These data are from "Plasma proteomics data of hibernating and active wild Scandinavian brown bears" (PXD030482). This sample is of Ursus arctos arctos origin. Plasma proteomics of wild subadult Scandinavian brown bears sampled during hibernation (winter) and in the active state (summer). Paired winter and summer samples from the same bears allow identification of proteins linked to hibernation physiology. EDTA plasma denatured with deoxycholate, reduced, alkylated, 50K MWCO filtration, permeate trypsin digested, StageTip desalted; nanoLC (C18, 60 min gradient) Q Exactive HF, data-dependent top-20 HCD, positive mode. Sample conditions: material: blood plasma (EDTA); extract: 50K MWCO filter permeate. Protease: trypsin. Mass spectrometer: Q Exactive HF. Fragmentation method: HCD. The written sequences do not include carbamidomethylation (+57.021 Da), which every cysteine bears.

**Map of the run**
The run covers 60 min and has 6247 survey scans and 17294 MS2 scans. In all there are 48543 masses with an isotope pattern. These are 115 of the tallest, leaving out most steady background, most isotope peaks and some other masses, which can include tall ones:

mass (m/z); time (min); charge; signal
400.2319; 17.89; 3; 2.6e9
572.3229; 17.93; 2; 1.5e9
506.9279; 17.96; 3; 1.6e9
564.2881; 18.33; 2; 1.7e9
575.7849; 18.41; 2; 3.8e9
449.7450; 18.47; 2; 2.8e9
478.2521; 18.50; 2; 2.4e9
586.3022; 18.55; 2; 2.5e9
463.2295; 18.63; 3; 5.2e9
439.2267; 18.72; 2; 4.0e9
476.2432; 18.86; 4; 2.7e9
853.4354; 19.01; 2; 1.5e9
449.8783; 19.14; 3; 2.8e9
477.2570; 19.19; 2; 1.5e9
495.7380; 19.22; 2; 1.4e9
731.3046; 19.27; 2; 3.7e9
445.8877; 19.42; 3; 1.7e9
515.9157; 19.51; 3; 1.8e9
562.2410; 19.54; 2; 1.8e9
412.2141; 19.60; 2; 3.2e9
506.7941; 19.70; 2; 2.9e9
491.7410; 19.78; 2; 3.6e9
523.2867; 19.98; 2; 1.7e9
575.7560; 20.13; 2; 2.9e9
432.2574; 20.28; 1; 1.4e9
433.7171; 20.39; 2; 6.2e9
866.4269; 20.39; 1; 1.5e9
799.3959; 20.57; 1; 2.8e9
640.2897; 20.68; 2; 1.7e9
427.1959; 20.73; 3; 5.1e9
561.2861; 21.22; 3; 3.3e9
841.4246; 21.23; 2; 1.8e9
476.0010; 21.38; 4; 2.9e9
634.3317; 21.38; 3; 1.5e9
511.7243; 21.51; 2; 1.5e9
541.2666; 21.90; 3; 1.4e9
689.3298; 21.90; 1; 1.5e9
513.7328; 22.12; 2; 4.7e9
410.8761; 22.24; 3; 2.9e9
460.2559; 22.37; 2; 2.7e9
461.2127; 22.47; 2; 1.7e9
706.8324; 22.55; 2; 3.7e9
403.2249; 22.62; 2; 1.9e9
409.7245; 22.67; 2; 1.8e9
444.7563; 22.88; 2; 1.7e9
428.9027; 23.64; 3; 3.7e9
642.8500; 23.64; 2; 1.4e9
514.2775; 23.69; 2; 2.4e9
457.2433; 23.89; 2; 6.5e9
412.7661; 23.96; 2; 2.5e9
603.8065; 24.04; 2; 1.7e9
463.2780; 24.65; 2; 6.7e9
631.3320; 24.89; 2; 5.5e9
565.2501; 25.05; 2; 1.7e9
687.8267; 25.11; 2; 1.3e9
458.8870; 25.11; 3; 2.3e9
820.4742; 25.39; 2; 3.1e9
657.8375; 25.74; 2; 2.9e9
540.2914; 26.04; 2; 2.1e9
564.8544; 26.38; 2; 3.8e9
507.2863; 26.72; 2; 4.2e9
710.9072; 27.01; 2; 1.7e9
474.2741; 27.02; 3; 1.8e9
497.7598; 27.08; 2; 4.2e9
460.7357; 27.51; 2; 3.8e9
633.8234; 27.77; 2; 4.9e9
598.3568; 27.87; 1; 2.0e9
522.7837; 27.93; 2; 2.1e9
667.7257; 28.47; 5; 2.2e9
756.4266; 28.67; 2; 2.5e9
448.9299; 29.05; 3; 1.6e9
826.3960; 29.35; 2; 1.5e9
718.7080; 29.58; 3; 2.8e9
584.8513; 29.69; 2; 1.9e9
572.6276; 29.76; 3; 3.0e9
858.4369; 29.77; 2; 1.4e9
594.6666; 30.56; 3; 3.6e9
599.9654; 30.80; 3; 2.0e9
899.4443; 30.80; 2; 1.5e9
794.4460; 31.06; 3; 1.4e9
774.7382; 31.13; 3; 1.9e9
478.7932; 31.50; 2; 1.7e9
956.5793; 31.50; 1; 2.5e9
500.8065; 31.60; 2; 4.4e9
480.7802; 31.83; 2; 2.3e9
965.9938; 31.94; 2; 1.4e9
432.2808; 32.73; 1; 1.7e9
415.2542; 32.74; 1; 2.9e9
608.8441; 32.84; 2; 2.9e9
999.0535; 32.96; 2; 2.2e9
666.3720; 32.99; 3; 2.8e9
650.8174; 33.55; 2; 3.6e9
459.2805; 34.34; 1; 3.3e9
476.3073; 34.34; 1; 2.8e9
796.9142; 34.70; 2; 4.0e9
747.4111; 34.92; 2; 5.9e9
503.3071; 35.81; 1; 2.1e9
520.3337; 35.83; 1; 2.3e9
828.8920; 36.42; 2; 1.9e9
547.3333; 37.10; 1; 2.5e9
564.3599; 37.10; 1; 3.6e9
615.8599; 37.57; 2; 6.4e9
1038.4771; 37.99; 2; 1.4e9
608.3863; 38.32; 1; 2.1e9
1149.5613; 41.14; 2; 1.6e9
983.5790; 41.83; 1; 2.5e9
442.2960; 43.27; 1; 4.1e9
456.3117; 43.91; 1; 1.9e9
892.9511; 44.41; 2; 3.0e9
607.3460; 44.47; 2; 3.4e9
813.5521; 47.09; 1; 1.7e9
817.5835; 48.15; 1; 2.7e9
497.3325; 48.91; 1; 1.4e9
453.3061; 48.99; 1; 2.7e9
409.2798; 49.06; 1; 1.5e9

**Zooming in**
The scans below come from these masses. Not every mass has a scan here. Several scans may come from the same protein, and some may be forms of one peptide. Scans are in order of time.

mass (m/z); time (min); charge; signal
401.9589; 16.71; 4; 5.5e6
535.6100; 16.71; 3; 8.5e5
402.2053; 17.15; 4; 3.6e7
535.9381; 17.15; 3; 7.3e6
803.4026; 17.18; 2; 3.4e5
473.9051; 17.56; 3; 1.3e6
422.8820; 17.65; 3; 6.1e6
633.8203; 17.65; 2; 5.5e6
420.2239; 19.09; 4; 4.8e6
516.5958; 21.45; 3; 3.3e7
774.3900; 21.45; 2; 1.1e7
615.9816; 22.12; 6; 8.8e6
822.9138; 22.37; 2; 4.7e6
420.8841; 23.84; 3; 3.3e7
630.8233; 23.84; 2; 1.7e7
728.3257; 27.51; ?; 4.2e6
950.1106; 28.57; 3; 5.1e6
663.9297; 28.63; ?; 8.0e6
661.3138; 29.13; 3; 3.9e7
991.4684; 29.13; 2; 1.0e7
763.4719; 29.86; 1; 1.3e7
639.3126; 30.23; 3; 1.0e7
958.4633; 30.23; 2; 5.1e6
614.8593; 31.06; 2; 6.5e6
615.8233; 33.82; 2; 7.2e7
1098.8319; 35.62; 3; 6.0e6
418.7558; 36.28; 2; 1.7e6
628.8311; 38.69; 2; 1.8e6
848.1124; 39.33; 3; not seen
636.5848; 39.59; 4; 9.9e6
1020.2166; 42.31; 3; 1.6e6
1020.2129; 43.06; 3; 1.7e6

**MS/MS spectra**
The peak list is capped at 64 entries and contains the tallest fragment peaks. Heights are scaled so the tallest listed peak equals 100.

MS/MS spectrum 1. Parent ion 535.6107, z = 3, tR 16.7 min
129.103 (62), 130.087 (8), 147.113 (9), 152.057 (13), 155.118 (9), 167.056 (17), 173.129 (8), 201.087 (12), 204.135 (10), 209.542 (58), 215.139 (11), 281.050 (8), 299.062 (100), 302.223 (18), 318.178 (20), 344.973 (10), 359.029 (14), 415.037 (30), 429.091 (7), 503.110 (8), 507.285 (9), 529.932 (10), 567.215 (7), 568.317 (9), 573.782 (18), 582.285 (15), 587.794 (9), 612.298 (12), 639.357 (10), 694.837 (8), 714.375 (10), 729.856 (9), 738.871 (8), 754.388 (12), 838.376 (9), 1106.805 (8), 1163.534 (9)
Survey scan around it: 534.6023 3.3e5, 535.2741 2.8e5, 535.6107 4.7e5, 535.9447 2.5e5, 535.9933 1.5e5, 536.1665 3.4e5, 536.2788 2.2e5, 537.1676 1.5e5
Match: KAEITGNHDAHLNGK (prob. 0.99)
Protein: Apolipoprotein B-100 (APOB, A0A8M1F8I6, Ursus maritimus)
Marked peaks: 129.103 [y1-H2O] | 130.087 [y1-NH3] | 147.113 [y1] | 204.135 [y2] | 318.178 [y3] | 529.932 [precursor-NH3³⁺] | 568.317 [y5] | 582.285 [y11²⁺] | 587.794 [b11²⁺] | 639.357 [y6] | 694.837 [y13-NH3²⁺] | 714.375 [b7] | 729.856 [b14²⁺] | 738.871 [y14²⁺] | 754.388 [y7] | 1163.534 [y11]

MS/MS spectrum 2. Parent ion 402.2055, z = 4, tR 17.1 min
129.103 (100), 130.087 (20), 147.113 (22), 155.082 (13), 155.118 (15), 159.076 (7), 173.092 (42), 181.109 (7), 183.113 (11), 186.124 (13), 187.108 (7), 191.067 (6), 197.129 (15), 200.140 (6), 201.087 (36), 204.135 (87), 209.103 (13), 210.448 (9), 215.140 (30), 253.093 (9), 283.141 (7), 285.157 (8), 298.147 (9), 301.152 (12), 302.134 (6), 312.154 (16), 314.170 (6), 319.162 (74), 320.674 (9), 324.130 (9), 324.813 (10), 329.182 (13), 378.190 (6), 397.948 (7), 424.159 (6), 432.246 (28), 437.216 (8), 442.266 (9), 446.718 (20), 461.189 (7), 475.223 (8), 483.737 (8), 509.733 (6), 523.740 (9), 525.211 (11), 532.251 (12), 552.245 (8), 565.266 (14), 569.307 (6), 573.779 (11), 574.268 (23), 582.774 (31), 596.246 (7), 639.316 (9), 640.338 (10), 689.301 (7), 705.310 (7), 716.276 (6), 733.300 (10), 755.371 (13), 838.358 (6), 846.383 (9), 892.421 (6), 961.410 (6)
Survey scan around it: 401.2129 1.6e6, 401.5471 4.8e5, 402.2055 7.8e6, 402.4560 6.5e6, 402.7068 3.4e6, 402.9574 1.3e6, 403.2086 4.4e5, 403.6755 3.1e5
Relative to scan 1, the neutral mass is about 0.98 Da heavier. The peaks in common include scan 1's y1 and y2. Moved by the same mass, divided by the ion's charge: that scan's y3 to 319.162, y5 to 569.307, y6 to 640.338, y7 to 755.371, y11²⁺ to 582.774.
Match: KAEITGNHDAHLN(+0.98)GK (prob. 0.99)
Protein: Apolipoprotein B-100 (APOB, A0A8M1F8I6, Ursus maritimus)
Marked peaks: 129.103 [y1-H2O] | 130.087 [y1-NH3] | 147.113 [y1] | 159.076 [int TG] | 173.092 [int AE-CO] | 181.109 [int AH-CO] | 183.113 [b2-NH3] | 186.124 [y2-H2O] | 187.108 [y2-NH3] | 197.129 [int IT-H2O] | 200.140 [b2] | 201.087 [int AE] | 204.135 [y2] | 209.103 [int AH] | 215.140 [int IT] | 253.093 [int HD] | 285.157 [y5²⁺] | 298.147 [y8³⁺] | 301.152 [y3-H2O] | 302.134 [y3-NH3] | 312.154 [b3-NH3] | 314.170 [int AEI] | 319.162 [y3] | 320.674 [y6²⁺] | 324.130 [int HDA] | 329.182 [b3] | 378.190 [y7²⁺] | 397.948 [precursor-NH3⁴⁺] | 424.159 [int GNHD] | 432.246 [y4] | 437.216 [int DAHL] | 442.266 [b4] | 446.718 [y8²⁺] | 461.189 [int HDAH] | 475.223 [b9-NH3²⁺] | 483.737 [b9²⁺] | 523.740 [y10-NH3²⁺] | 532.251 [y10²⁺] | 569.307 [y5] | 582.774 [y11²⁺] | 639.316 [y12²⁺] | 640.338 [y6] | 755.371 [y7] | 892.421 [y8]

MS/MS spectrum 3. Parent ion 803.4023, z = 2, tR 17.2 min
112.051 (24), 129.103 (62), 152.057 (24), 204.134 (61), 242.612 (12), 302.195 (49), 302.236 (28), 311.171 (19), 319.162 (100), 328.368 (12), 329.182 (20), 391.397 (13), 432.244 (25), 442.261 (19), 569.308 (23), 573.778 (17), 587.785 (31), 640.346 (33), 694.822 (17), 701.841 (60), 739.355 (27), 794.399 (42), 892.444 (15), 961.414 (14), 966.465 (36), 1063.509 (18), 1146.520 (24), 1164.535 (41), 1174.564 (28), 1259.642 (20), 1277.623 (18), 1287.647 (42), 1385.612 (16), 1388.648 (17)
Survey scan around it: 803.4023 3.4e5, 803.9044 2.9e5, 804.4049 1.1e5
The same neutral mass as scan 2, at another charge and at about the same time. Shared peaks include scan 2's b3, b4, y2, y3, y4, y5 and y6.
Match: KAEITGNHDAHLN(+0.98)GK (prob. 0.99)
Protein: Apolipoprotein B-100 (APOB, A0A8M1F8I6, Ursus maritimus)
Marked peaks: 129.103 [y1-H2O] | 204.134 [y2] | 311.171 [b3-H2O] | 319.162 [y3] | 329.182 [b3] | 432.244 [y4] | 442.261 [b4] | 569.308 [y5] | 587.785 [b11²⁺] | 640.346 [y6] | 701.841 [b13²⁺] | 739.355 [y14²⁺] | 794.399 [precursor-H2O²⁺] | 966.465 [b9] | 1146.520 [y11-H2O] | 1164.535 [y11] | 1174.564 [b11] | 1277.623 [y12] | 1287.647 [b12] | 1388.648 [y13-H2O]

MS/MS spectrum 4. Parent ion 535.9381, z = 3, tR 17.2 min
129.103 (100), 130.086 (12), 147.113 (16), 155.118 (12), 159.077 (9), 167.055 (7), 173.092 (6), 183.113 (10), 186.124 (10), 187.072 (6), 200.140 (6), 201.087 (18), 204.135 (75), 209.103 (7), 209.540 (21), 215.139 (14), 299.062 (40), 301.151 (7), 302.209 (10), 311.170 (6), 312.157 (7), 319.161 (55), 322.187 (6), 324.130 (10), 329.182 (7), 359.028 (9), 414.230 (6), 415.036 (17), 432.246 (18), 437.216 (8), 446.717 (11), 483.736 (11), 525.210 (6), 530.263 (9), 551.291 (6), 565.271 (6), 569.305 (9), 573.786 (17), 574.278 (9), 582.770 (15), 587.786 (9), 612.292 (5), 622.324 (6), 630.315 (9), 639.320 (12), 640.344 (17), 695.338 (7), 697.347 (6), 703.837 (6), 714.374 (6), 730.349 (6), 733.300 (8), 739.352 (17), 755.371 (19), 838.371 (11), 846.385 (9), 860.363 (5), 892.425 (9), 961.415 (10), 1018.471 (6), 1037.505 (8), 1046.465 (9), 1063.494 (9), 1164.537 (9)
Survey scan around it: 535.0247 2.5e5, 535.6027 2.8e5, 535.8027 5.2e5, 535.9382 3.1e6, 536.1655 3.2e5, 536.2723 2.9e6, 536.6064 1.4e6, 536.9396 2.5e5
The same neutral mass as scan 2, in a different charge state and at about the same time. The peaks in common include scan 2's y4, y5, y6, y7, y8, y8²⁺, y11²⁺ and y12²⁺.
Match: KAEITGNHDAHLN(+0.98)GK (prob. 0.99)
Protein: Apolipoprotein B-100 (APOB, A0A8M1F8I6, Ursus maritimus)
Marked peaks: 129.103 [y1-H2O] | 130.086 [y1-NH3] | 147.113 [y1] | 159.077 [int TG] | 173.092 [int AE-CO] | 183.113 [b2-NH3] | 186.124 [y2-H2O] | 187.072 [int DA] | 200.140 [b2] | 201.087 [int AE] | 204.135 [y2] | 209.103 [int AH] | 215.139 [int IT] | 301.151 [y3-H2O] | 311.170 [b3-H2O] | 312.157 [b3-NH3] | 319.161 [y3] | 322.187 [int AHL] | 324.130 [int HDA] | 329.182 [b3] | 432.246 [y4] | 437.216 [int DAHL] | 446.717 [y8²⁺] | 483.736 [b9²⁺] | 530.263 [precursor-NH3³⁺] | 569.305 [y5] | 582.770 [y11²⁺] | 587.786 [b11²⁺] | 630.315 [y12-H2O²⁺] | 639.320 [y12²⁺] | 640.344 [y6] | 697.347 [b7-NH3] | 703.837 [y13²⁺] | 714.374 [b7] | 730.349 [b14²⁺] | 739.352 [y14²⁺] | 755.371 [y7] | 892.425 [y8] | 1037.505 [b10] | 1046.465 [y10-NH3] | 1063.494 [y10] | 1164.537 [y11]

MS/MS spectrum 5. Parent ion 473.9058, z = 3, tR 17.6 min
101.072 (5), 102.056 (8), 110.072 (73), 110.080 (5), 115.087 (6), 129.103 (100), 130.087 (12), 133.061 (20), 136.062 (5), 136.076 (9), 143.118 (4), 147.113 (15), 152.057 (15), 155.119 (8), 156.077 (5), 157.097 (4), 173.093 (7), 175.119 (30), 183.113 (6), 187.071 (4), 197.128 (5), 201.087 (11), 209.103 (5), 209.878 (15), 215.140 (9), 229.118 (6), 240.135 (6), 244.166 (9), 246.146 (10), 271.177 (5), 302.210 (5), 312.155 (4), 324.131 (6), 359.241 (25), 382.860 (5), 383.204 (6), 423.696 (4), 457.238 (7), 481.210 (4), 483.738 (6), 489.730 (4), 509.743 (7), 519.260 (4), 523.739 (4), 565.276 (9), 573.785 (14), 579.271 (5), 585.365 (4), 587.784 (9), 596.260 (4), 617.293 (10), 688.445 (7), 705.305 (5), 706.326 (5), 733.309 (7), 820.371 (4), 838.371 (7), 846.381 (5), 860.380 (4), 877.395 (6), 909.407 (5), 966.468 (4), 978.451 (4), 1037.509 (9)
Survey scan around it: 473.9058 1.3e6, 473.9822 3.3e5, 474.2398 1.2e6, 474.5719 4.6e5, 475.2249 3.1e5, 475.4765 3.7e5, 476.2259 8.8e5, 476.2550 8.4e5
Relative to scan 1, the neutral mass is about 185.11 Da lighter. The peaks in common include that scan's b11²⁺. Moved by the same mass, divided by the ion's charge: that scan's y3 to 133.061 (y1 here), y5 to 383.204 (y3 here), y11²⁺ to 489.730 (y9²⁺ here).
Match: KAEITGNHDAHLN (prob. 0.99)
Protein: Apolipoprotein B-100 (APOB, A0A8M1F8I6, Ursus maritimus)
Marked peaks: 102.056 [E immonium] | 110.072 [H immonium] | 133.061 [y1] | 183.113 [b2-NH3] | 229.118 [y2-NH3] | 246.146 [y2] | 312.155 [b3-NH3] | 324.131 [int HDA] | 383.204 [y3] | 481.210 [y9-NH3²⁺] | 483.738 [b9²⁺] | 489.730 [y9²⁺] | 519.260 [b10²⁺] | 579.271 [b11-NH3²⁺] | 587.784 [b11²⁺] | 706.326 [y6] | 820.371 [y7] | 860.380 [y8-NH3] | 877.395 [y8] | 966.468 [b9] | 978.451 [y9] | 1037.509 [b10]

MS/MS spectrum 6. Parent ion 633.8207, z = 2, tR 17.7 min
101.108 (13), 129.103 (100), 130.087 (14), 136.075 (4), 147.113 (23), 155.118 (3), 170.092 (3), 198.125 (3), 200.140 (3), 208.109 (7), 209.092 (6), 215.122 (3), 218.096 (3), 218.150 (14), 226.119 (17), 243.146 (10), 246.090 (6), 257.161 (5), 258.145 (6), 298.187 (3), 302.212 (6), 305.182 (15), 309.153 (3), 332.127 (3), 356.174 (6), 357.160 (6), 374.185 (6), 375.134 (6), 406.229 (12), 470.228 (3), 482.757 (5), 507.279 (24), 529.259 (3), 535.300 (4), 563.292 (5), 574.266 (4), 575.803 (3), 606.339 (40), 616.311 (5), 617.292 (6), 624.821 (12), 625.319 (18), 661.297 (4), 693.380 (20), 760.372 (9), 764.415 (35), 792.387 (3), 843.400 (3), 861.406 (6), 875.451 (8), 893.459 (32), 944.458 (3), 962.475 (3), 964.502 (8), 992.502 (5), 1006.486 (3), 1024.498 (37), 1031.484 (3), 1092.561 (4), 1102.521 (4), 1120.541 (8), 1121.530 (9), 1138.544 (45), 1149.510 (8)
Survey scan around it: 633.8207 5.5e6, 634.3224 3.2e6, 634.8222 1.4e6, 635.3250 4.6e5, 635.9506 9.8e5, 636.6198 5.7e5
Match: KNMEASVTTSAK (prob. 0.99)
Protein: Apolipoprotein B-100 (APOB, A0A8M1F8I6, Ursus maritimus)
Marked peaks: 101.108 [a1] | 129.103 [y1-H2O] | 130.087 [y1-NH3] | 147.113 [y1] | 200.140 [y2-H2O] | 218.096 [int NM-CO] | 218.150 [y2] | 226.119 [b2-NH3] | 243.146 [b2] | 246.090 [int NM] | 258.145 [int ASV] | 305.182 [y3] | 332.127 [int MEA] | 356.174 [b3-H2O] | 357.160 [b3-NH3] | 374.185 [b3] | 375.134 [int NME] | 406.229 [y4] | 507.279 [y5] | 574.266 [b5] | 606.339 [y6] | 624.821 [precursor-H2O²⁺] | 625.319 [precursor-H2O²⁺ iso1] | 661.297 [b6] | 693.380 [y7] | 760.372 [b7] | 764.415 [y8] | 843.400 [b8-H2O] | 861.406 [b8] | 875.451 [y9-H2O] | 893.459 [y9] | 944.458 [b9-H2O] | 1006.486 [y10-H2O] | 1024.498 [y10] | 1031.484 [b10-H2O] | 1102.521 [b11-H2O] | 1120.541 [b11] | 1138.544 [y11]

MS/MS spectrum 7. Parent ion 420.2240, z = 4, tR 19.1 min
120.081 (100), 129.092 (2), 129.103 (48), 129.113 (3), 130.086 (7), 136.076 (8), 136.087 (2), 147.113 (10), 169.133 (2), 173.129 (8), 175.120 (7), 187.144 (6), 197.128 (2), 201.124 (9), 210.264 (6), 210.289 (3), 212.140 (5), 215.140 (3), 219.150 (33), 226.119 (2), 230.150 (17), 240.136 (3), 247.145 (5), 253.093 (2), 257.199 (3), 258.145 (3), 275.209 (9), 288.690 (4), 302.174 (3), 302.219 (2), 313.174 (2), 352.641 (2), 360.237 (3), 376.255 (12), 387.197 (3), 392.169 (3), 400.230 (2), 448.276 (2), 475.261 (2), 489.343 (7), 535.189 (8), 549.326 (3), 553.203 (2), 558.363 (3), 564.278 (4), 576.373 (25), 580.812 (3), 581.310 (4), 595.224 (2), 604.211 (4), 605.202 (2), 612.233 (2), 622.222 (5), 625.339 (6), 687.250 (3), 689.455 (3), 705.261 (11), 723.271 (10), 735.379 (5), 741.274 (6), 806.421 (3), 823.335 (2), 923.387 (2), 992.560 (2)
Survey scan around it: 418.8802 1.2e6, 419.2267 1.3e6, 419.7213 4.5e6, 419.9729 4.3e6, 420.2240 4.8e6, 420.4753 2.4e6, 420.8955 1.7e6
Match: FVEGNHDSTISLTKK via the M+2 peak (prob. 0.99)
Protein: Apolipoprotein B-100 (APOB, A0A8M1F8I6, Ursus maritimus)
Marked peaks: 120.081 [F immonium] | 129.103 [y1-H2O] | 130.086 [y1-NH3] | 147.113 [y1] | 173.129 [int IS-CO] | 187.144 [int TI-CO] | 197.128 [int TI-H2O] | 201.124 [int IS] | 212.140 [int TK-H2O] | 215.140 [int TI] | 219.150 [a2] | 230.150 [int TK] | 247.145 [b2] | 253.093 [int HD] | 257.199 [y2-H2O] | 275.209 [y2] | 288.690 [y5²⁺] | 302.174 [int STI] | 376.255 [y3] | 489.343 [y4] | 558.363 [y5-H2O] | 576.373 [y5] | 689.455 [y6] | 992.560 [y9]

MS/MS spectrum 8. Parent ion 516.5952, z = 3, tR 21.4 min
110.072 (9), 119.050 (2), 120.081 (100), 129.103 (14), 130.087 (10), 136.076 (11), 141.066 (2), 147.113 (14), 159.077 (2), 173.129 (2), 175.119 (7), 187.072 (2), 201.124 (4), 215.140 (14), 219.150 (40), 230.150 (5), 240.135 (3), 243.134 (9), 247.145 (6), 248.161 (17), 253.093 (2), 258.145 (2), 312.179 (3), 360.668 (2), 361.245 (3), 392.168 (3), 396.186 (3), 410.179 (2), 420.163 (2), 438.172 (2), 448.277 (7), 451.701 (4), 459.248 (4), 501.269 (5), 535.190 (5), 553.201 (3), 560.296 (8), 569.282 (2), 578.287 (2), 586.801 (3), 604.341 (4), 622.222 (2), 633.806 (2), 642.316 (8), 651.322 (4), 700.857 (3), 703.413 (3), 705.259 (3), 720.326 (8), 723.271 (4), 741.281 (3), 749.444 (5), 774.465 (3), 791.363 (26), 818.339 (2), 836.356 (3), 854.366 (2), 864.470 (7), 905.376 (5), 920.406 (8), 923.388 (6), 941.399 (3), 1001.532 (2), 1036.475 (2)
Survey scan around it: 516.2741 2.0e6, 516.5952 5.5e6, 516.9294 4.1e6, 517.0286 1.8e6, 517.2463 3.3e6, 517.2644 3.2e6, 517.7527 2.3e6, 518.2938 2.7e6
Match: FVEGNHDSTISLTK (prob. 0.99)
Protein: Apolipoprotein B-100 (APOB, A0A8M1F8I6, Ursus maritimus)
Marked peaks: 110.072 [H immonium] | 120.081 [F immonium] | 129.103 [y1-H2O] | 130.087 [y1-NH3] | 147.113 [y1] | 159.077 [int EG-CO] | 173.129 [int IS-CO] | 187.072 [int EG] | 201.124 [int IS] | 215.140 [int TI] | 219.150 [a2] | 230.150 [y2-H2O] | 247.145 [b2] | 248.161 [y2] | 253.093 [int HD] | 361.245 [y3] | 438.172 [int EGNH] | 448.277 [y4] | 501.269 [y9²⁺] | 578.287 [y11-NH3²⁺] | 586.801 [y11²⁺] | 642.316 [y12-H2O²⁺] | 651.322 [y12²⁺] | 700.857 [y13²⁺] | 749.444 [y7] | 864.470 [y8] | 1001.532 [y9]

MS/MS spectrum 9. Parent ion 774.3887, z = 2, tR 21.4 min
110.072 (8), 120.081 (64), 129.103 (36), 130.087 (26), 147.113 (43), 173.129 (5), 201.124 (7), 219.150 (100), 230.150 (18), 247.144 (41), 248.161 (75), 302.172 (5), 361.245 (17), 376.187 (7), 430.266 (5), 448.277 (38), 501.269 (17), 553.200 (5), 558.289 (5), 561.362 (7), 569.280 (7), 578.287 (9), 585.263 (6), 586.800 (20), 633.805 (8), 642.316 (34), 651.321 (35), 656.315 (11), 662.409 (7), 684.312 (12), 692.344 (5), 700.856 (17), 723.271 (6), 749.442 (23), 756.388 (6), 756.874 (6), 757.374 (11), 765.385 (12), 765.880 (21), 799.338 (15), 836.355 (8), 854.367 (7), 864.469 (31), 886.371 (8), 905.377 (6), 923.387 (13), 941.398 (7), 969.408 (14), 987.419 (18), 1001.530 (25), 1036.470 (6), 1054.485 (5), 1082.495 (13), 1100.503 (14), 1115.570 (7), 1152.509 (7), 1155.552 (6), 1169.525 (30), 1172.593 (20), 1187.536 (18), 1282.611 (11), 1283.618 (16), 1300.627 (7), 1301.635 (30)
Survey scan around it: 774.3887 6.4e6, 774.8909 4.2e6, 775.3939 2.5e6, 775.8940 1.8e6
Same neutral mass as scan 8, at another charge and at about the same time. Shared peaks include that scan's y4, y7, y8, y9, y9²⁺, y11²⁺, y12²⁺ and y13²⁺.
Match: FVEGNHDSTISLTK (prob. 0.99)
Protein: Apolipoprotein B-100 (APOB, A0A8M1F8I6, Ursus maritimus)
Marked peaks: 110.072 [H immonium] | 120.081 [F immonium] | 129.103 [y1-H2O] | 130.087 [y1-NH3] | 147.113 [y1] | 173.129 [int IS-CO] | 201.124 [int IS] | 219.150 [a2] | 230.150 [y2-H2O] | 247.144 [b2] | 248.161 [y2] | 302.172 [int STI] | 361.245 [y3] | 376.187 [b3] | 430.266 [y4-H2O] | 448.277 [y4] | 501.269 [y9²⁺] | 558.289 [y10²⁺] | 561.362 [y5] | 578.287 [y11-NH3²⁺] | 585.263 [b11-H2O²⁺] | 586.800 [y11²⁺] | 642.316 [y12-H2O²⁺] | 651.321 [y12²⁺] | 656.315 [a6] | 662.409 [y6] | 684.312 [b6] | 700.856 [y13²⁺] | 749.442 [y7] | 765.385 [precursor-H2O²⁺] | 765.880 [precursor-NH3²⁺] | 799.338 [b7] | 864.469 [y8] | 886.371 [b8] | 969.408 [b9-H2O] | 987.419 [b9] | 1001.530 [y9] | 1082.495 [b10-H2O] | 1100.503 [b10] | 1115.570 [y10] | 1169.525 [b11-H2O] | 1172.593 [y11] | 1187.536 [b11] | 1282.611 [b12-H2O] | 1283.618 [y12-H2O] | 1300.627 [b12] | 1301.635 [y12]

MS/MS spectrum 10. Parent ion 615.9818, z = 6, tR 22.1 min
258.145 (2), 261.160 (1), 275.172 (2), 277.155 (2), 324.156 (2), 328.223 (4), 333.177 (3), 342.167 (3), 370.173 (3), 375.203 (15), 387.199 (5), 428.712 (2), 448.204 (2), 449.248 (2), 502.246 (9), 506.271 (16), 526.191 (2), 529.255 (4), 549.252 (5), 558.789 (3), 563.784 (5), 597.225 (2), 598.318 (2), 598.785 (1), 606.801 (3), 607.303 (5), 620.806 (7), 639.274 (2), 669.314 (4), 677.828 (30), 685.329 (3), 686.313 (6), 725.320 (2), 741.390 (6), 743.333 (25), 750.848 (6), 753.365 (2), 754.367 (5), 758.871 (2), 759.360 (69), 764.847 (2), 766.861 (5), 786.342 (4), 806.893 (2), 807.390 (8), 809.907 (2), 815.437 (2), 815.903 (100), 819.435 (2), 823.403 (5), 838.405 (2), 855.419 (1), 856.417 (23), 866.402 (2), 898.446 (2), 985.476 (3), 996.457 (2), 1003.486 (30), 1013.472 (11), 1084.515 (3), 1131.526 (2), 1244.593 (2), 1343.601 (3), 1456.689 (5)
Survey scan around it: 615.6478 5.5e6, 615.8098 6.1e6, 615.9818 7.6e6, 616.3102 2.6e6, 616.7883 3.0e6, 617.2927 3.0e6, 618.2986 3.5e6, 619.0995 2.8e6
Match: no reliable match

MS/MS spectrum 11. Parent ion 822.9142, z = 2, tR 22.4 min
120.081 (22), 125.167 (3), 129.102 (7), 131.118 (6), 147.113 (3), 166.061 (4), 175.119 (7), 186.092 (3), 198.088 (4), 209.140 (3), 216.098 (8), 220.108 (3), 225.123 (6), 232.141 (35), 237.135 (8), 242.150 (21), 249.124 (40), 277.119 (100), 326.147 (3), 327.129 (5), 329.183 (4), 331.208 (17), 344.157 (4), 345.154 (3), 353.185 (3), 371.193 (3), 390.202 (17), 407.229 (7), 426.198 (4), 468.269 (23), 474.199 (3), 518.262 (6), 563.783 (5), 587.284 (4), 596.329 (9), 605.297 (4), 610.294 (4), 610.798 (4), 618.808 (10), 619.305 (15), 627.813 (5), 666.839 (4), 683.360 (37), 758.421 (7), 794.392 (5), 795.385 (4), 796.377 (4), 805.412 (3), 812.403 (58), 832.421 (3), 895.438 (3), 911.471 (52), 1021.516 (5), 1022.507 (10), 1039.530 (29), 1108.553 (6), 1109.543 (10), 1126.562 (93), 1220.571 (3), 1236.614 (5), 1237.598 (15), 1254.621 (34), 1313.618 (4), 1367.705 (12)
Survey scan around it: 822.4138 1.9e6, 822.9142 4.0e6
Match: FEIQSQVESQHVGR via the M+1 peak (prob. 0.99)
Protein: Apolipoprotein B-100 (APOB, A0A8M1F8I6, Ursus maritimus)
Marked peaks: 120.081 [F immonium] | 175.119 [y1] | 198.088 [int QS-H2O] | 209.140 [int HV-CO] | 216.098 [int QS] | 232.141 [y2] | 237.135 [int HV] | 242.150 [int IQ] | 249.124 [a2] | 277.119 [b2] | 326.147 [int QSQ-H2O] | 329.183 [int IQS] | 331.208 [y3] | 344.157 [int QSQ] | 353.185 [int EIQ-H2O] | 371.193 [int EIQ] | 390.202 [b3] | 468.269 [y4] | 518.262 [b4] | 563.783 [y10²⁺] | 587.284 [b5-H2O] | 596.329 [y5] | 605.297 [b5] | 618.808 [y11-H2O²⁺] | 619.305 [y11-NH3²⁺] | 627.813 [y11²⁺] | 683.360 [y6] | 794.392 [y7-H2O] | 812.403 [y7] | 832.421 [b7] | 911.471 [y8] | 1021.516 [y9-H2O] | 1022.507 [y9-NH3] | 1039.530 [y9] | 1108.553 [y10-H2O] | 1109.543 [y10-NH3] | 1126.562 [y10] | 1236.614 [y11-H2O] | 1237.598 [y11-NH3] | 1254.621 [y11] | 1313.618 [b11] | 1367.705 [y12]

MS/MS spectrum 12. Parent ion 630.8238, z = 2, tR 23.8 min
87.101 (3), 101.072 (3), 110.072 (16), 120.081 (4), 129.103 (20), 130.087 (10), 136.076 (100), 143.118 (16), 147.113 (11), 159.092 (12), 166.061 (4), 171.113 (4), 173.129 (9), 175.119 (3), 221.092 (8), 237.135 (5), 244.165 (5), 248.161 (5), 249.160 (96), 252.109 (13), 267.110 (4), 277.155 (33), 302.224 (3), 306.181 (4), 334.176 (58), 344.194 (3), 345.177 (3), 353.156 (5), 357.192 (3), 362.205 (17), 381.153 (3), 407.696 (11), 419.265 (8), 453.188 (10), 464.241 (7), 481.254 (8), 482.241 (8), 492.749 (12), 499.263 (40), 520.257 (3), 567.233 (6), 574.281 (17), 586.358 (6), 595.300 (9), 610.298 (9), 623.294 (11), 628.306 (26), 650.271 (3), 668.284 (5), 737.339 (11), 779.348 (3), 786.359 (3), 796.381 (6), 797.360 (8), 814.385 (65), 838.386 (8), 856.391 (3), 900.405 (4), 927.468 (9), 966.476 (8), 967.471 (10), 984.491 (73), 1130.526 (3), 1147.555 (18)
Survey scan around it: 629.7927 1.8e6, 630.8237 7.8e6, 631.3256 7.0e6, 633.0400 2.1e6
Match: IYGIWEHNTK (prob. 0.99)
Protein: Apolipoprotein B-100 (APOB, A0A8M1F8I6, Ursus maritimus)
Marked peaks: 110.072 [H immonium] | 129.103 [y1-H2O] | 130.087 [y1-NH3] | 136.076 [Y immonium] | 143.118 [int GI-CO] | 147.113 [y1] | 159.092 [W immonium] | 171.113 [int GI] | 221.092 [int YG] | 248.161 [y2] | 249.160 [a2] | 252.109 [int HN] | 267.110 [int EH] | 277.155 [b2] | 306.181 [a3] | 334.176 [b3] | 344.194 [y3-H2O] | 345.177 [y3-NH3] | 353.156 [int HNT] | 357.192 [int GIW] | 362.205 [y3] | 381.153 [int EHN] | 407.696 [y6²⁺] | 453.188 [int WEH] | 464.241 [y7²⁺] | 481.254 [y4-H2O] | 482.241 [y4-NH3] | 492.749 [y8²⁺] | 499.263 [y4] | 520.257 [int YGIW] | 567.233 [int WEHN] | 574.281 [y9²⁺] | 610.298 [y5-H2O] | 628.306 [y5] | 796.381 [y6-H2O] | 797.360 [y6-NH3] | 814.385 [y6] | 927.468 [y7] | 966.476 [y8-H2O] | 967.471 [y8-NH3] | 984.491 [y8] | 1130.526 [y9-NH3] | 1147.555 [y9]

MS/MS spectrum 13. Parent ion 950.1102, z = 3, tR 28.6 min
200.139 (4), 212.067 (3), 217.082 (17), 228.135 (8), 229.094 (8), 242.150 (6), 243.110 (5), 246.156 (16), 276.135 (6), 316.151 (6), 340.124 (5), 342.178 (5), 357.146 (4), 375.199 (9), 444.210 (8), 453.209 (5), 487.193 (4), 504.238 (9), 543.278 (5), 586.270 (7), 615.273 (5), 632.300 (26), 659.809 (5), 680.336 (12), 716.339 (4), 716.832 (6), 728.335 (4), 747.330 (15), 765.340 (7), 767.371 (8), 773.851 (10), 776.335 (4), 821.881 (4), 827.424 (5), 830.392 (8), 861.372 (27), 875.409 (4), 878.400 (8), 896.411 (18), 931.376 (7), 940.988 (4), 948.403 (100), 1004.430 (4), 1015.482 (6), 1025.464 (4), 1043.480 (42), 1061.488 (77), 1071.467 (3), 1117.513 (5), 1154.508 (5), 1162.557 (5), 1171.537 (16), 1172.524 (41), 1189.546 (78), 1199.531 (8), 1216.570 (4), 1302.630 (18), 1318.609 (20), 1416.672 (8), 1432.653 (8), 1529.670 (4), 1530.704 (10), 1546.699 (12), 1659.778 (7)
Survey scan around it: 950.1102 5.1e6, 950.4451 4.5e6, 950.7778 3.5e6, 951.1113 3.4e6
Match: SEVQVHSEFFQNNIQLSNDQEEAR (prob. 0.95)
Protein: Apolipoprotein B-100 (APOB, A0A8M1F8I6, Ursus maritimus)
Marked peaks: 200.139 [int VQ-CO] | 217.082 [b2] | 228.135 [int VQ] | 229.094 [int NN] | 242.150 [int IQ] | 243.110 [int QN] | 246.156 [y2] | 276.135 [int FQ] | 316.151 [b3] | 342.178 [int NNI] | 375.199 [y3] | 444.210 [b4] | 453.209 [int VHSE] | 504.238 [y4] | 543.278 [b5] | 586.270 [y10-H2O²⁺] | 615.273 [y5-NH3] | 632.300 [y5] | 659.809 [b11²⁺] | 680.336 [b6] | 716.832 [b12²⁺] | 747.330 [y6] | 765.340 [b13-NH3²⁺] | 767.371 [b7] | 773.851 [b13²⁺] | 821.881 [b14-NH3²⁺] | 830.392 [b14²⁺] | 861.372 [y7] | 878.400 [b8-H2O] | 896.411 [b8] | 931.376 [y8-NH3] | 948.403 [y8] | 1015.482 [a9] | 1025.464 [b9-H2O] | 1043.480 [b9] | 1061.488 [y9] | 1171.537 [y10-H2O] | 1189.546 [y10] | 1302.630 [y11] | 1318.609 [b11] | 1416.672 [y12] | 1432.653 [b12] | 1529.670 [b13-NH3] | 1530.704 [y13] | 1546.699 [b13] | 1659.778 [b14]

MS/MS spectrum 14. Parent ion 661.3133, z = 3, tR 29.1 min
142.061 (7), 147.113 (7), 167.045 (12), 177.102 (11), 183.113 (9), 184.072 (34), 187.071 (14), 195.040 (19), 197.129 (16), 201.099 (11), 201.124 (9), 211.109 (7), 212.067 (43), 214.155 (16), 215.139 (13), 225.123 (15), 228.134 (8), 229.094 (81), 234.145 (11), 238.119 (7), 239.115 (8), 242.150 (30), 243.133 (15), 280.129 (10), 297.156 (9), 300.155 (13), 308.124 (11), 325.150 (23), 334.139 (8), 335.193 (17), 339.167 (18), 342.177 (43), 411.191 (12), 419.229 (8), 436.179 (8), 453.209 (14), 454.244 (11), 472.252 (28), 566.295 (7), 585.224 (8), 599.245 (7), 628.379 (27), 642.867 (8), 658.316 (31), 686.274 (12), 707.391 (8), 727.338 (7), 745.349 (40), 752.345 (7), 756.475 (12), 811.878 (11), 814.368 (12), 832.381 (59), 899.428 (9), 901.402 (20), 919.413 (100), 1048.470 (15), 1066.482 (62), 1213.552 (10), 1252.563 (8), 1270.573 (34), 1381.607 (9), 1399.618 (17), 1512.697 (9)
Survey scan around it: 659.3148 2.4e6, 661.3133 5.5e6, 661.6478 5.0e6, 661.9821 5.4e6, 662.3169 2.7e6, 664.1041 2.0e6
Match: NNLQLEGFFSSSGEHTSK (prob. 0.99)
Protein: Apolipoprotein B-100 (APOB, A0A8M1F8I6, Ursus maritimus)
Marked peaks: 147.113 [y1] | 187.071 [int EG] | 201.099 [a2] | 212.067 [b2-NH3] | 214.155 [int LQ-CO] | 215.139 [int LE-CO] | 225.123 [int LE-H2O] | 228.134 [int NL] | 229.094 [b2] | 234.145 [y2] | 239.115 [int HT] | 242.150 [int LQ] | 243.133 [int LE] | 300.155 [int LEG] | 325.150 [b3-NH3] | 334.139 [int EGF] | 335.193 [y3] | 342.177 [b3] | 453.209 [b4-NH3] | 454.244 [y4-H2O] | 472.252 [y4] | 566.295 [b5-NH3] | 658.316 [y6] | 727.338 [y7-H2O] | 745.349 [y7] | 811.878 [y15-H2O²⁺] | 814.368 [y8-H2O] | 832.381 [y8] | 899.428 [b8-NH3] | 901.402 [y9-H2O] | 919.413 [y9] | 1048.470 [y10-H2O] | 1066.482 [y10] | 1213.552 [y11] | 1252.563 [y12-H2O] | 1270.573 [y12] | 1381.607 [y13-H2O] | 1399.618 [y13] | 1512.697 [y14]

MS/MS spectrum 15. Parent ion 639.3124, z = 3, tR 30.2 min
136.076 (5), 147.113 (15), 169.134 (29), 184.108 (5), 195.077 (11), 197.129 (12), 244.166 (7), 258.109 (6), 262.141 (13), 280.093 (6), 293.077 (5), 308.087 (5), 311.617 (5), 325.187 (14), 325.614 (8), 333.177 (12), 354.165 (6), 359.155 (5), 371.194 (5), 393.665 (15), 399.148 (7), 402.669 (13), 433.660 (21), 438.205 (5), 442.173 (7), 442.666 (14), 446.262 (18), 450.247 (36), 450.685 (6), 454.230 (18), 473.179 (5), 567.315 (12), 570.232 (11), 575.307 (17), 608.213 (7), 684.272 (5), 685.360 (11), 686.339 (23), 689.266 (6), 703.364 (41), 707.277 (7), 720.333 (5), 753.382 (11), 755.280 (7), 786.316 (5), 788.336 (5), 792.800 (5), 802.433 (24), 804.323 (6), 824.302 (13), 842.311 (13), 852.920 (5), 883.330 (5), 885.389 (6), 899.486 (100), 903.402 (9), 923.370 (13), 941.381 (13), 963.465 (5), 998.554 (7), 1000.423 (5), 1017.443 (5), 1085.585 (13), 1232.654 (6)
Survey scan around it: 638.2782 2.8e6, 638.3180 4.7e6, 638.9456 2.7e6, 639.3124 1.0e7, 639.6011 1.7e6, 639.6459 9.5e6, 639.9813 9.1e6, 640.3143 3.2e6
Match: NPN(+0.98)GYHFSVPVQELADK (prob. 0.95)
Protein: Apolipoprotein B-100 (APOB, A0A8M1F8I6, Ursus maritimus)
Marked peaks: 136.076 [Y immonium] | 147.113 [y1] | 169.134 [int VP-CO] | 184.108 [a2] | 195.077 [b2-NH3] | 197.129 [int VP] | 258.109 [int QE] | 262.141 [y2] | 325.187 [int PVQ] | 333.177 [y3] | 371.194 [int QEL] | 446.262 [y4] | 450.247 [y8²⁺] | 450.685 [b8-H2O²⁺] | 454.230 [int PVQE] | 473.179 [int N(+0.98)GYH] | 567.315 [int PVQEL] | 570.232 [int PN(+0.98)GYH] | 575.307 [y5] | 684.272 [b6] | 685.360 [y12²⁺] | 686.339 [y6-NH3] | 703.364 [y6] | 802.433 [y7] | 852.920 [y15²⁺] | 899.486 [y8] | 998.554 [y9] | 1000.423 [b9-NH3] | 1017.443 [b9] | 1085.585 [y10] | 1232.654 [y11]

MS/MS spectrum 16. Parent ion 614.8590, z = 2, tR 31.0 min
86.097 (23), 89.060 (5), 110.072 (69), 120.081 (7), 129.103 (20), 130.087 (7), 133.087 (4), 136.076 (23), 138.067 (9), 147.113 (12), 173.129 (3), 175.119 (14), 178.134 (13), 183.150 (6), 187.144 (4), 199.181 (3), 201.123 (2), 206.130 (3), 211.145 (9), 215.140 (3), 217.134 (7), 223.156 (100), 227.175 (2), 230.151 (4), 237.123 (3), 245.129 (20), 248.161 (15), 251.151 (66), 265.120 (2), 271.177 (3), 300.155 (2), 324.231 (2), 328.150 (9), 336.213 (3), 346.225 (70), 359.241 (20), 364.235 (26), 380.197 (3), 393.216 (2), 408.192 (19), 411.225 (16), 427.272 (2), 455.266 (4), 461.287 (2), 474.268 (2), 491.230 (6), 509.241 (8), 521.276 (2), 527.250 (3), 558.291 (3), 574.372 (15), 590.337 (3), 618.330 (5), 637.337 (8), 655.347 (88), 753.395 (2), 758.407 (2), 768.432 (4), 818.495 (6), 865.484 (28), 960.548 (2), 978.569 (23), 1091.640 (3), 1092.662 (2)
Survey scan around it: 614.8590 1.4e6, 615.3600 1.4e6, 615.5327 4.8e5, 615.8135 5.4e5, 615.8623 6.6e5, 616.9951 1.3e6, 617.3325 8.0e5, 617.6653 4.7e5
Match: HIIPIPFYTK (prob. 0.99)
Protein: Apolipoprotein B-100 (APOB, A0A8M1F8I6, Ursus maritimus)
Marked peaks: 86.097 [L/I immonium] | 110.072 [H immonium] | 120.081 [F immonium] | 129.103 [y1-H2O] | 130.087 [y1-NH3] | 136.076 [Y immonium] | 147.113 [y1] | 183.150 [int IP-CO] | 199.181 [int II-CO] | 211.145 [int IP] | 217.134 [int PF-CO] | 223.156 [a2] | 227.175 [int II] | 230.151 [y2-H2O] | 237.123 [int YT-CO] | 245.129 [int PF] | 248.161 [y2] | 251.151 [b2] | 265.120 [int YT] | 324.231 [int IIP] | 336.213 [b6²⁺] | 346.225 [b3-H2O] | 364.235 [b3] | 393.216 [y3-H2O] | 408.192 [int PFY] | 411.225 [y3] | 455.266 [int PIPF] | 461.287 [b4] | 509.241 [int PFYT] | 521.276 [int IPFY] | 558.291 [y4] | 574.372 [b5] | 618.330 [int PIPFY] | 637.337 [y5-H2O] | 655.347 [y5] | 768.432 [y6] | 818.495 [b7] | 865.484 [y7] | 978.569 [y8]

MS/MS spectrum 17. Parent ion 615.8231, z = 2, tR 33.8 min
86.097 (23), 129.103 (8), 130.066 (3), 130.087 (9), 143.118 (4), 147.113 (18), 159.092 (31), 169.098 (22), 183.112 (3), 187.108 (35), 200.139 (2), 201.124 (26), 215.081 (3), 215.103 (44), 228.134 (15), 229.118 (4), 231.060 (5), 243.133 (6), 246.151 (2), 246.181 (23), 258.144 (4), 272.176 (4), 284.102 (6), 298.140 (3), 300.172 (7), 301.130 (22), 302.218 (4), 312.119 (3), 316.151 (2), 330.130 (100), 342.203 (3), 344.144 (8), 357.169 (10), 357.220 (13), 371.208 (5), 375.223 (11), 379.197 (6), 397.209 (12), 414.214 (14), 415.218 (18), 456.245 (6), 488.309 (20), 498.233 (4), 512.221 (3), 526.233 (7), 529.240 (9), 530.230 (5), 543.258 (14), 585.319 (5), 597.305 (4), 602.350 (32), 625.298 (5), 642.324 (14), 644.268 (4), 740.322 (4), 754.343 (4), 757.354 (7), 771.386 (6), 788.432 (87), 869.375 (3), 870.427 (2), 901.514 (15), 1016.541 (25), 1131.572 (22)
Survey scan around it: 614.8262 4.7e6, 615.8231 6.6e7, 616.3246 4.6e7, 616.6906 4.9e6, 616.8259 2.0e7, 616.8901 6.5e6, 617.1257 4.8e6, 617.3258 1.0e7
Match: VDDIWNLEVK (prob. 0.99)
Protein: Apolipoprotein B-100 (APOB, A0A8M1F8I6, Ursus maritimus)
Marked peaks: 86.097 [L/I immonium] | 129.103 [y1-H2O] | 130.087 [y1-NH3] | 147.113 [y1] | 159.092 [W immonium] | 187.108 [a2] | 200.139 [int NL-CO] | 201.124 [int DI-CO] | 215.103 [b2] | 228.134 [int NL] | 229.118 [int DI] | 231.060 [int DD] | 243.133 [int LE] | 246.181 [y2] | 272.176 [int IW-CO] | 300.172 [int IW] | 301.130 [int WN] | 312.119 [b3-H2O] | 330.130 [b3] | 342.203 [int LEV] | 344.144 [int DDI] | 375.223 [y3] | 414.214 [int IWN] | 456.245 [int NLEV] | 488.309 [y4] | 529.240 [int DIWN] | 543.258 [int WNLE] | 585.319 [y5-NH3] | 602.350 [y5] | 788.432 [y6] | 901.514 [y7] | 1016.541 [y8] | 1131.572 [y9]

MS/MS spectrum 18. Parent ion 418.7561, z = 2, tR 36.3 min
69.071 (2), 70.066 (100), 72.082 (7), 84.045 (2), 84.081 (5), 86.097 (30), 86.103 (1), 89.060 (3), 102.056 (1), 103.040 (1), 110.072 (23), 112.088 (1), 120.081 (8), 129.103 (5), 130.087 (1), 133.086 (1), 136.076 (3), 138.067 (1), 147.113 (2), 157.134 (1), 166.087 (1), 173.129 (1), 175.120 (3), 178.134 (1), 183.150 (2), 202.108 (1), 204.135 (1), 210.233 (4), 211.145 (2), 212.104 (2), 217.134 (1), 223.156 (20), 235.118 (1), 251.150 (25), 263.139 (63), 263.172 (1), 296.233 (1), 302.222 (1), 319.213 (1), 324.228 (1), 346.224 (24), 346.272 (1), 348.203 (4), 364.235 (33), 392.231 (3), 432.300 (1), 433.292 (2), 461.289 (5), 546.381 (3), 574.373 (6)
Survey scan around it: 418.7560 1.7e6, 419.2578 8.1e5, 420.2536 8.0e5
Relative to scan 16, this peptide measures about 392.21 Da lighter. Shared peaks include that scan's b2, b3, b4 and b5. Shifted by that mass: scan 16's y4 to 166.087 (y1 here), y5 to 263.139 (y2 here).
Match: HIIPIPF (prob. 0.90)
Protein: Apolipoprotein B-100 (APOB, A0A8M1F8I6, Ursus maritimus)
Marked peaks: 70.066 [P immonium] | 86.097 [L/I immonium] | 110.072 [H immonium] | 120.081 [F immonium] | 166.087 [y1] | 183.150 [int IP-CO] | 211.145 [int IP] | 223.156 [a2] | 251.150 [b2] | 263.139 [y2] | 324.228 [int IIP] | 346.224 [b3-H2O] | 364.235 [b3] | 433.292 [a4] | 461.289 [b4] | 546.381 [a5] | 574.373 [b5]

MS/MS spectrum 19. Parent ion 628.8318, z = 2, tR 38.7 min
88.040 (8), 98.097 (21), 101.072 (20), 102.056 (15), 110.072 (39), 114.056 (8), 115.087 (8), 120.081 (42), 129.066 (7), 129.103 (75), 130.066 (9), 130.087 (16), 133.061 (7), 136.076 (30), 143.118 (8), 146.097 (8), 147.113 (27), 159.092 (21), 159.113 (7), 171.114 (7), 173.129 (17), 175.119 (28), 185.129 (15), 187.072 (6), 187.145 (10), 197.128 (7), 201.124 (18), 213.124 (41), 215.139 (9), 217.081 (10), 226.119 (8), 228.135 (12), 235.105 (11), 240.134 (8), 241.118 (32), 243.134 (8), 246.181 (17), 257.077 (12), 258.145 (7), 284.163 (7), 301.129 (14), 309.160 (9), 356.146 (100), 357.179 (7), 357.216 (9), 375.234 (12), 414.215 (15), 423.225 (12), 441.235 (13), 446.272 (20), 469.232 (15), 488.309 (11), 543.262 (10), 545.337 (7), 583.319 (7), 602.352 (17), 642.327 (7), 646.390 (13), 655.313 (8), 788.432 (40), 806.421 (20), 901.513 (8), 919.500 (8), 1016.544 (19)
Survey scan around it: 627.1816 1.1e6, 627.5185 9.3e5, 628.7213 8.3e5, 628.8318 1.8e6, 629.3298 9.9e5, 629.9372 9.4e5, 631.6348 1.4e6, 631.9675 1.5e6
Compared with scan 17, this peptide measures about 26.02 Da heavier. Shared peaks include scan 17's y1, y2, y4, y5, y6, y7 and y8. Shifted by that mass: that scan's b2 to 241.118, b3 to 356.146.
Match: (+26.02)-VDDIWNLEVK (prob. 0.90)
Protein: Apolipoprotein B-100 (APOB, A0A8M1F8I6, Ursus maritimus)
Marked peaks: 88.040 [D immonium] | 98.097 [a1] | 102.056 [E immonium] | 129.103 [y1-H2O] | 130.087 [y1-NH3] | 147.113 [y1] | 159.092 [W immonium] | 213.124 [a2] | 241.118 [b2] | 246.181 [y2] | 356.146 [b3] | 357.179 [int NLE] | 357.216 [y3-H2O] | 414.215 [int IWN] | 441.235 [a4] | 469.232 [b4] | 488.309 [y4] | 602.352 [y5] | 655.313 [b5] | 788.432 [y6] | 901.513 [y7] | 1016.544 [y8]

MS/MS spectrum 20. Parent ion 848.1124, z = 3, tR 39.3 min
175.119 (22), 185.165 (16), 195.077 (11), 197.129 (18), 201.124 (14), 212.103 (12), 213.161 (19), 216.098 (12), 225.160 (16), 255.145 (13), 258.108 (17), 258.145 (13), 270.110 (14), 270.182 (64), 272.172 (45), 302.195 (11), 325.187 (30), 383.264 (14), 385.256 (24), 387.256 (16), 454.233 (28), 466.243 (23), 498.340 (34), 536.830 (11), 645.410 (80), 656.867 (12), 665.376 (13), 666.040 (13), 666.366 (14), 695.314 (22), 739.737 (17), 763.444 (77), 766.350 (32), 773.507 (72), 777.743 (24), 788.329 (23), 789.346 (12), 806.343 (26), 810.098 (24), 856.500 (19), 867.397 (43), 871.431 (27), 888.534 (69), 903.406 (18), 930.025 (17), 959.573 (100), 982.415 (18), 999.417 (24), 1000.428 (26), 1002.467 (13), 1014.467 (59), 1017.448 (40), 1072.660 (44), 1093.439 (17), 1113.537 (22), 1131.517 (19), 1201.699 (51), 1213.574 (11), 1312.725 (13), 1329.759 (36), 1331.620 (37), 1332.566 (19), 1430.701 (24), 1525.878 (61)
Compared with scan 15, this peptide measures about 626.40 Da heavier. Recurring here: that scan's b9. Moved by the same mass: scan 15's y1 to 773.507 (y6 here), y2 to 888.534 (y7 here), y3 to 959.573 (y8 here), y4 to 1072.660 (y9 here), y5 to 1201.699 (y10 here).
Match: NPN(+0.98)GYHFSVPVQELADKFIIPR (prob. 0.90)
Protein: Apolipoprotein B-100 (APOB, A0A8M1F8I6, Ursus maritimus)
Marked peaks: 175.119 [y1] | 195.077 [b2-NH3] | 197.129 [int VP] | 212.103 [b2] | 255.145 [y2-NH3] | 258.108 [int QE] | 270.110 [int PN(+0.98)G] | 272.172 [y2] | 325.187 [int PVQ] | 385.256 [y3] | 387.256 [y6²⁺] | 454.233 [int PVQE] | 498.340 [y4] | 536.830 [y9²⁺] | 645.410 [y5] | 656.867 [y11-NH3²⁺] | 665.376 [y11²⁺] | 763.444 [y13²⁺] | 773.507 [y6] | 777.743 [y20³⁺] | 810.098 [y21³⁺] | 856.500 [y15²⁺] | 888.534 [y7] | 930.025 [y16²⁺] | 959.573 [y8] | 1000.428 [b9-NH3] | 1017.448 [b9] | 1072.660 [y9] | 1201.699 [y10] | 1213.574 [b11] | 1312.725 [y11-NH3] | 1329.759 [y11] | 1525.878 [y13]

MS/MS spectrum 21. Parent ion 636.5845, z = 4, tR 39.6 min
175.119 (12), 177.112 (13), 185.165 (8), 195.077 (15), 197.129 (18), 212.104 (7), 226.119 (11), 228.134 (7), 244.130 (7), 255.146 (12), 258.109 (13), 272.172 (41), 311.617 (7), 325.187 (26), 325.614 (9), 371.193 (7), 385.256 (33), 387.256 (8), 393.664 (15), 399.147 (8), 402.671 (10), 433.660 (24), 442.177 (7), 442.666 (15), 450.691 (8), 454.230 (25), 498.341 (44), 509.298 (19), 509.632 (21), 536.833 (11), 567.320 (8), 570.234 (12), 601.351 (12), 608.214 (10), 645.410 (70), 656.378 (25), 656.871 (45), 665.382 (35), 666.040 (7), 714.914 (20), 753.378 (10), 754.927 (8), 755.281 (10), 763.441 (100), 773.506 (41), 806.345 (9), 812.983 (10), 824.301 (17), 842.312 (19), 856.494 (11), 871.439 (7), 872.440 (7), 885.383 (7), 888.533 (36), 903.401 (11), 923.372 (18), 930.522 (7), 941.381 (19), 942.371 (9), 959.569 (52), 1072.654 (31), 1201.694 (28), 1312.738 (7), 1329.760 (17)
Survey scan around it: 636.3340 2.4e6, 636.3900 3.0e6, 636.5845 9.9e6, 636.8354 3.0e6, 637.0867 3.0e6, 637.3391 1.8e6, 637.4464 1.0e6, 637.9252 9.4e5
Match: NPN(+0.98)GYHFSVPVQELADKFIIPR via the M+1 peak (prob. 0.90)
Protein: Apolipoprotein B-100 (APOB, A0A8M1F8I6, Ursus maritimus)
Marked peaks: 175.119 [y1] | 195.077 [b2-NH3] | 197.129 [int VP] | 212.104 [b2] | 228.134 [int VQ] | 244.130 [int DK] | 255.146 [y2-NH3] | 258.109 [int QE] | 272.172 [y2] | 325.187 [int PVQ] | 371.193 [int QEL] | 385.256 [y3] | 387.256 [y6²⁺] | 450.691 [b8-H2O²⁺] | 454.230 [int PVQE] | 498.341 [y4] | 509.298 [y13³⁺] | 509.632 [y13³⁺ iso1] | 536.833 [y9²⁺] | 570.234 [int PN(+0.98)GYH] | 601.351 [y10²⁺] | 645.410 [y5] | 656.378 [y11-H2O²⁺] | 656.871 [y11-NH3²⁺] | 665.382 [y11²⁺] | 666.040 [y17³⁺] | 714.914 [y12²⁺] | 754.927 [y13-NH3²⁺] | 763.441 [y13²⁺] | 773.506 [y6] | 812.983 [y14²⁺] | 856.494 [y15²⁺] | 888.533 [y7] | 959.569 [y8] | 1072.654 [y9] | 1201.694 [y10] | 1312.738 [y11-NH3] | 1329.760 [y11]

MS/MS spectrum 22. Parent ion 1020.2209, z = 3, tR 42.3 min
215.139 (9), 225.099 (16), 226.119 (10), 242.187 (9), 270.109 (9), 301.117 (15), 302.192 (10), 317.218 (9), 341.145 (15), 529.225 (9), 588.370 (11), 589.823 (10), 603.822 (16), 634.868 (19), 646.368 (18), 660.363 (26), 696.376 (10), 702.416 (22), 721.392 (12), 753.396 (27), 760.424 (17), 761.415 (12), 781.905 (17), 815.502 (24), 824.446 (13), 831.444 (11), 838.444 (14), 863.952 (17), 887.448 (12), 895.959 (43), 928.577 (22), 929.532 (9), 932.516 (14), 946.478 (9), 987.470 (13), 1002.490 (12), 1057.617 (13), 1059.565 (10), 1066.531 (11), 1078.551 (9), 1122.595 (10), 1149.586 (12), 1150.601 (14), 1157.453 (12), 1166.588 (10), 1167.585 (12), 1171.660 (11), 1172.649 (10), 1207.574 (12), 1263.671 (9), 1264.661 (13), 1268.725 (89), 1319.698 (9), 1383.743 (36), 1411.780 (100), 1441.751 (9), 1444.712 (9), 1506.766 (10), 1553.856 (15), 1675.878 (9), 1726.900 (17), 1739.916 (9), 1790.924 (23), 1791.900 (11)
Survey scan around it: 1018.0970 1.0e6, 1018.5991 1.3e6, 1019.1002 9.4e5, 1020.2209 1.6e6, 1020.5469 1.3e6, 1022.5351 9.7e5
Match: MSALIQVHASQPSSLLEINYLGQEVSLK via the M+3 peak (prob. 0.60)
Protein: Apolipoprotein B-100 (APOB, A0A8M1F8I6, Ursus maritimus), if the peptide is right
Marked peaks: 215.139 [y4-NH3²⁺] | 1150.601 [y10] | 1166.588 [b11] | 1167.585 [b11 iso1] | 1383.743 [y25²⁺]

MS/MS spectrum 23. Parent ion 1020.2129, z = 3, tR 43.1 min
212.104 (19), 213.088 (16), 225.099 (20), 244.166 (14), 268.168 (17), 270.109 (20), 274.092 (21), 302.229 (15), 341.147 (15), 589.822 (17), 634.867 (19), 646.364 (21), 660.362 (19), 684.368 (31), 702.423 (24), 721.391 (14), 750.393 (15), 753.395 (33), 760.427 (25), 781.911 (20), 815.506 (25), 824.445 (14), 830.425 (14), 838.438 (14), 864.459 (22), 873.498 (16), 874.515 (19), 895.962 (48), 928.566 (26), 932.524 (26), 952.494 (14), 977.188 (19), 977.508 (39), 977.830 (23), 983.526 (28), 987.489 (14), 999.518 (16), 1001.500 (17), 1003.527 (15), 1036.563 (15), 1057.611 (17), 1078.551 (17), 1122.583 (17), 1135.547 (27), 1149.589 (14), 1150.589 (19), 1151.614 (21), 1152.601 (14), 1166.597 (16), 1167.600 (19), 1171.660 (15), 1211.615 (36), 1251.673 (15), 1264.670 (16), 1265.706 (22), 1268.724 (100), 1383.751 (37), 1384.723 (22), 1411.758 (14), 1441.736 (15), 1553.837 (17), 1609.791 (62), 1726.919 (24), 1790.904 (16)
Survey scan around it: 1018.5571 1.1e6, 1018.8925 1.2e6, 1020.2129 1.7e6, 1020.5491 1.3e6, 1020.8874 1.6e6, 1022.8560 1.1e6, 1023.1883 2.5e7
Match: MSALIQVHASQPSSLLEINYLGQEVSLK via the M+3 peak (prob. 0.60)
Protein: Apolipoprotein B-100 (APOB, A0A8M1F8I6, Ursus maritimus), if the peptide is right
Marked peaks: 760.427 [y7] | 873.498 [y8] | 1036.563 [y9] | 1150.589 [y10] | 1166.597 [b11] | 1167.600 [b11 iso1] | 1383.751 [y25²⁺]

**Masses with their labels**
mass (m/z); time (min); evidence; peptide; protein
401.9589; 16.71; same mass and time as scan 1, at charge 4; KAEITGNHDAHLNGK; APOB
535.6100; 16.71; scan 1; KAEITGNHDAHLNGK; APOB
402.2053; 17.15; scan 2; KAEITGNHDAHLN(+0.98)GK; APOB
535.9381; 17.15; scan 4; KAEITGNHDAHLN(+0.98)GK; APOB
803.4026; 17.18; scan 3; KAEITGNHDAHLN(+0.98)GK; APOB
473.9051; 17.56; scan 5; KAEITGNHDAHLN; APOB
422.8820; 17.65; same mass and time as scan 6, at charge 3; KNMEASVTTSAK; APOB
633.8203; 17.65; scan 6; KNMEASVTTSAK; APOB
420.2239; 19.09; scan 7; FVEGNHDSTISLTKK via the M+2 peak; APOB
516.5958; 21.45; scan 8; FVEGNHDSTISLTK; APOB
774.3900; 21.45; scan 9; FVEGNHDSTISLTK; APOB
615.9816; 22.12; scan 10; unassigned; -
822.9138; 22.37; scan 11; FEIQSQVESQHVGR via the M+1 peak; APOB
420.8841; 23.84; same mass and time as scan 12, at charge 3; IYGIWEHNTK; APOB
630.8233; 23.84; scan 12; IYGIWEHNTK; APOB
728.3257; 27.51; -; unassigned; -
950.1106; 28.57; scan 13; SEVQVHSEFFQNNIQLSNDQEEAR; APOB
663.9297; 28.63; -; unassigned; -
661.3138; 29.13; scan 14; NNLQLEGFFSSSGEHTSK; APOB
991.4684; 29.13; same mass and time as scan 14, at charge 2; NNLQLEGFFSSSGEHTSK; APOB
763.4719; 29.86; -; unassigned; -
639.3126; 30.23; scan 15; NPN(+0.98)GYHFSVPVQELADK; APOB
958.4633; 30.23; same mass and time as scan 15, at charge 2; NPN(+0.98)GYHFSVPVQELADK; APOB
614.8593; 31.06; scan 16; HIIPIPFYTK; APOB
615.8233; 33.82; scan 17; VDDIWNLEVK; APOB
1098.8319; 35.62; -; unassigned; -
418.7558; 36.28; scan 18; HIIPIPF; APOB
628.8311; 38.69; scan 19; (+26.02)-VDDIWNLEVK; APOB
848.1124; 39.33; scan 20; NPN(+0.98)GYHFSVPVQELADKFIIPR; APOB
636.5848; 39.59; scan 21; NPN(+0.98)GYHFSVPVQELADKFIIPR via the M+1 peak; APOB
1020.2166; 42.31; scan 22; MSALIQVHASQPSSLLEINYLGQEVSLK via the M+3 peak (uncertain); APOB, if the peptide is right
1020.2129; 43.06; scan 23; MSALIQVHASQPSSLLEINYLGQEVSLK via the M+3 peak (uncertain); APOB, if the peptide is right

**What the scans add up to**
- Scans 1, 2, 3, 4, 5, 6, 7, 8, 9, 11, 12, 13, 14, 15, 16, 17, 18, 19, 20 and 21: 14 peptides of Apolipoprotein B-100 (APOB, A0A8M1F8I6, Ursus maritimus). These scans cover residues 2980-2993, 3008-3022, 3178-3187, 3274-3299, 3407-3416, 3428-3455, 3504-3527 and 3582-3603 of its 4441 residues. Scans 22 and 23 may belong here too.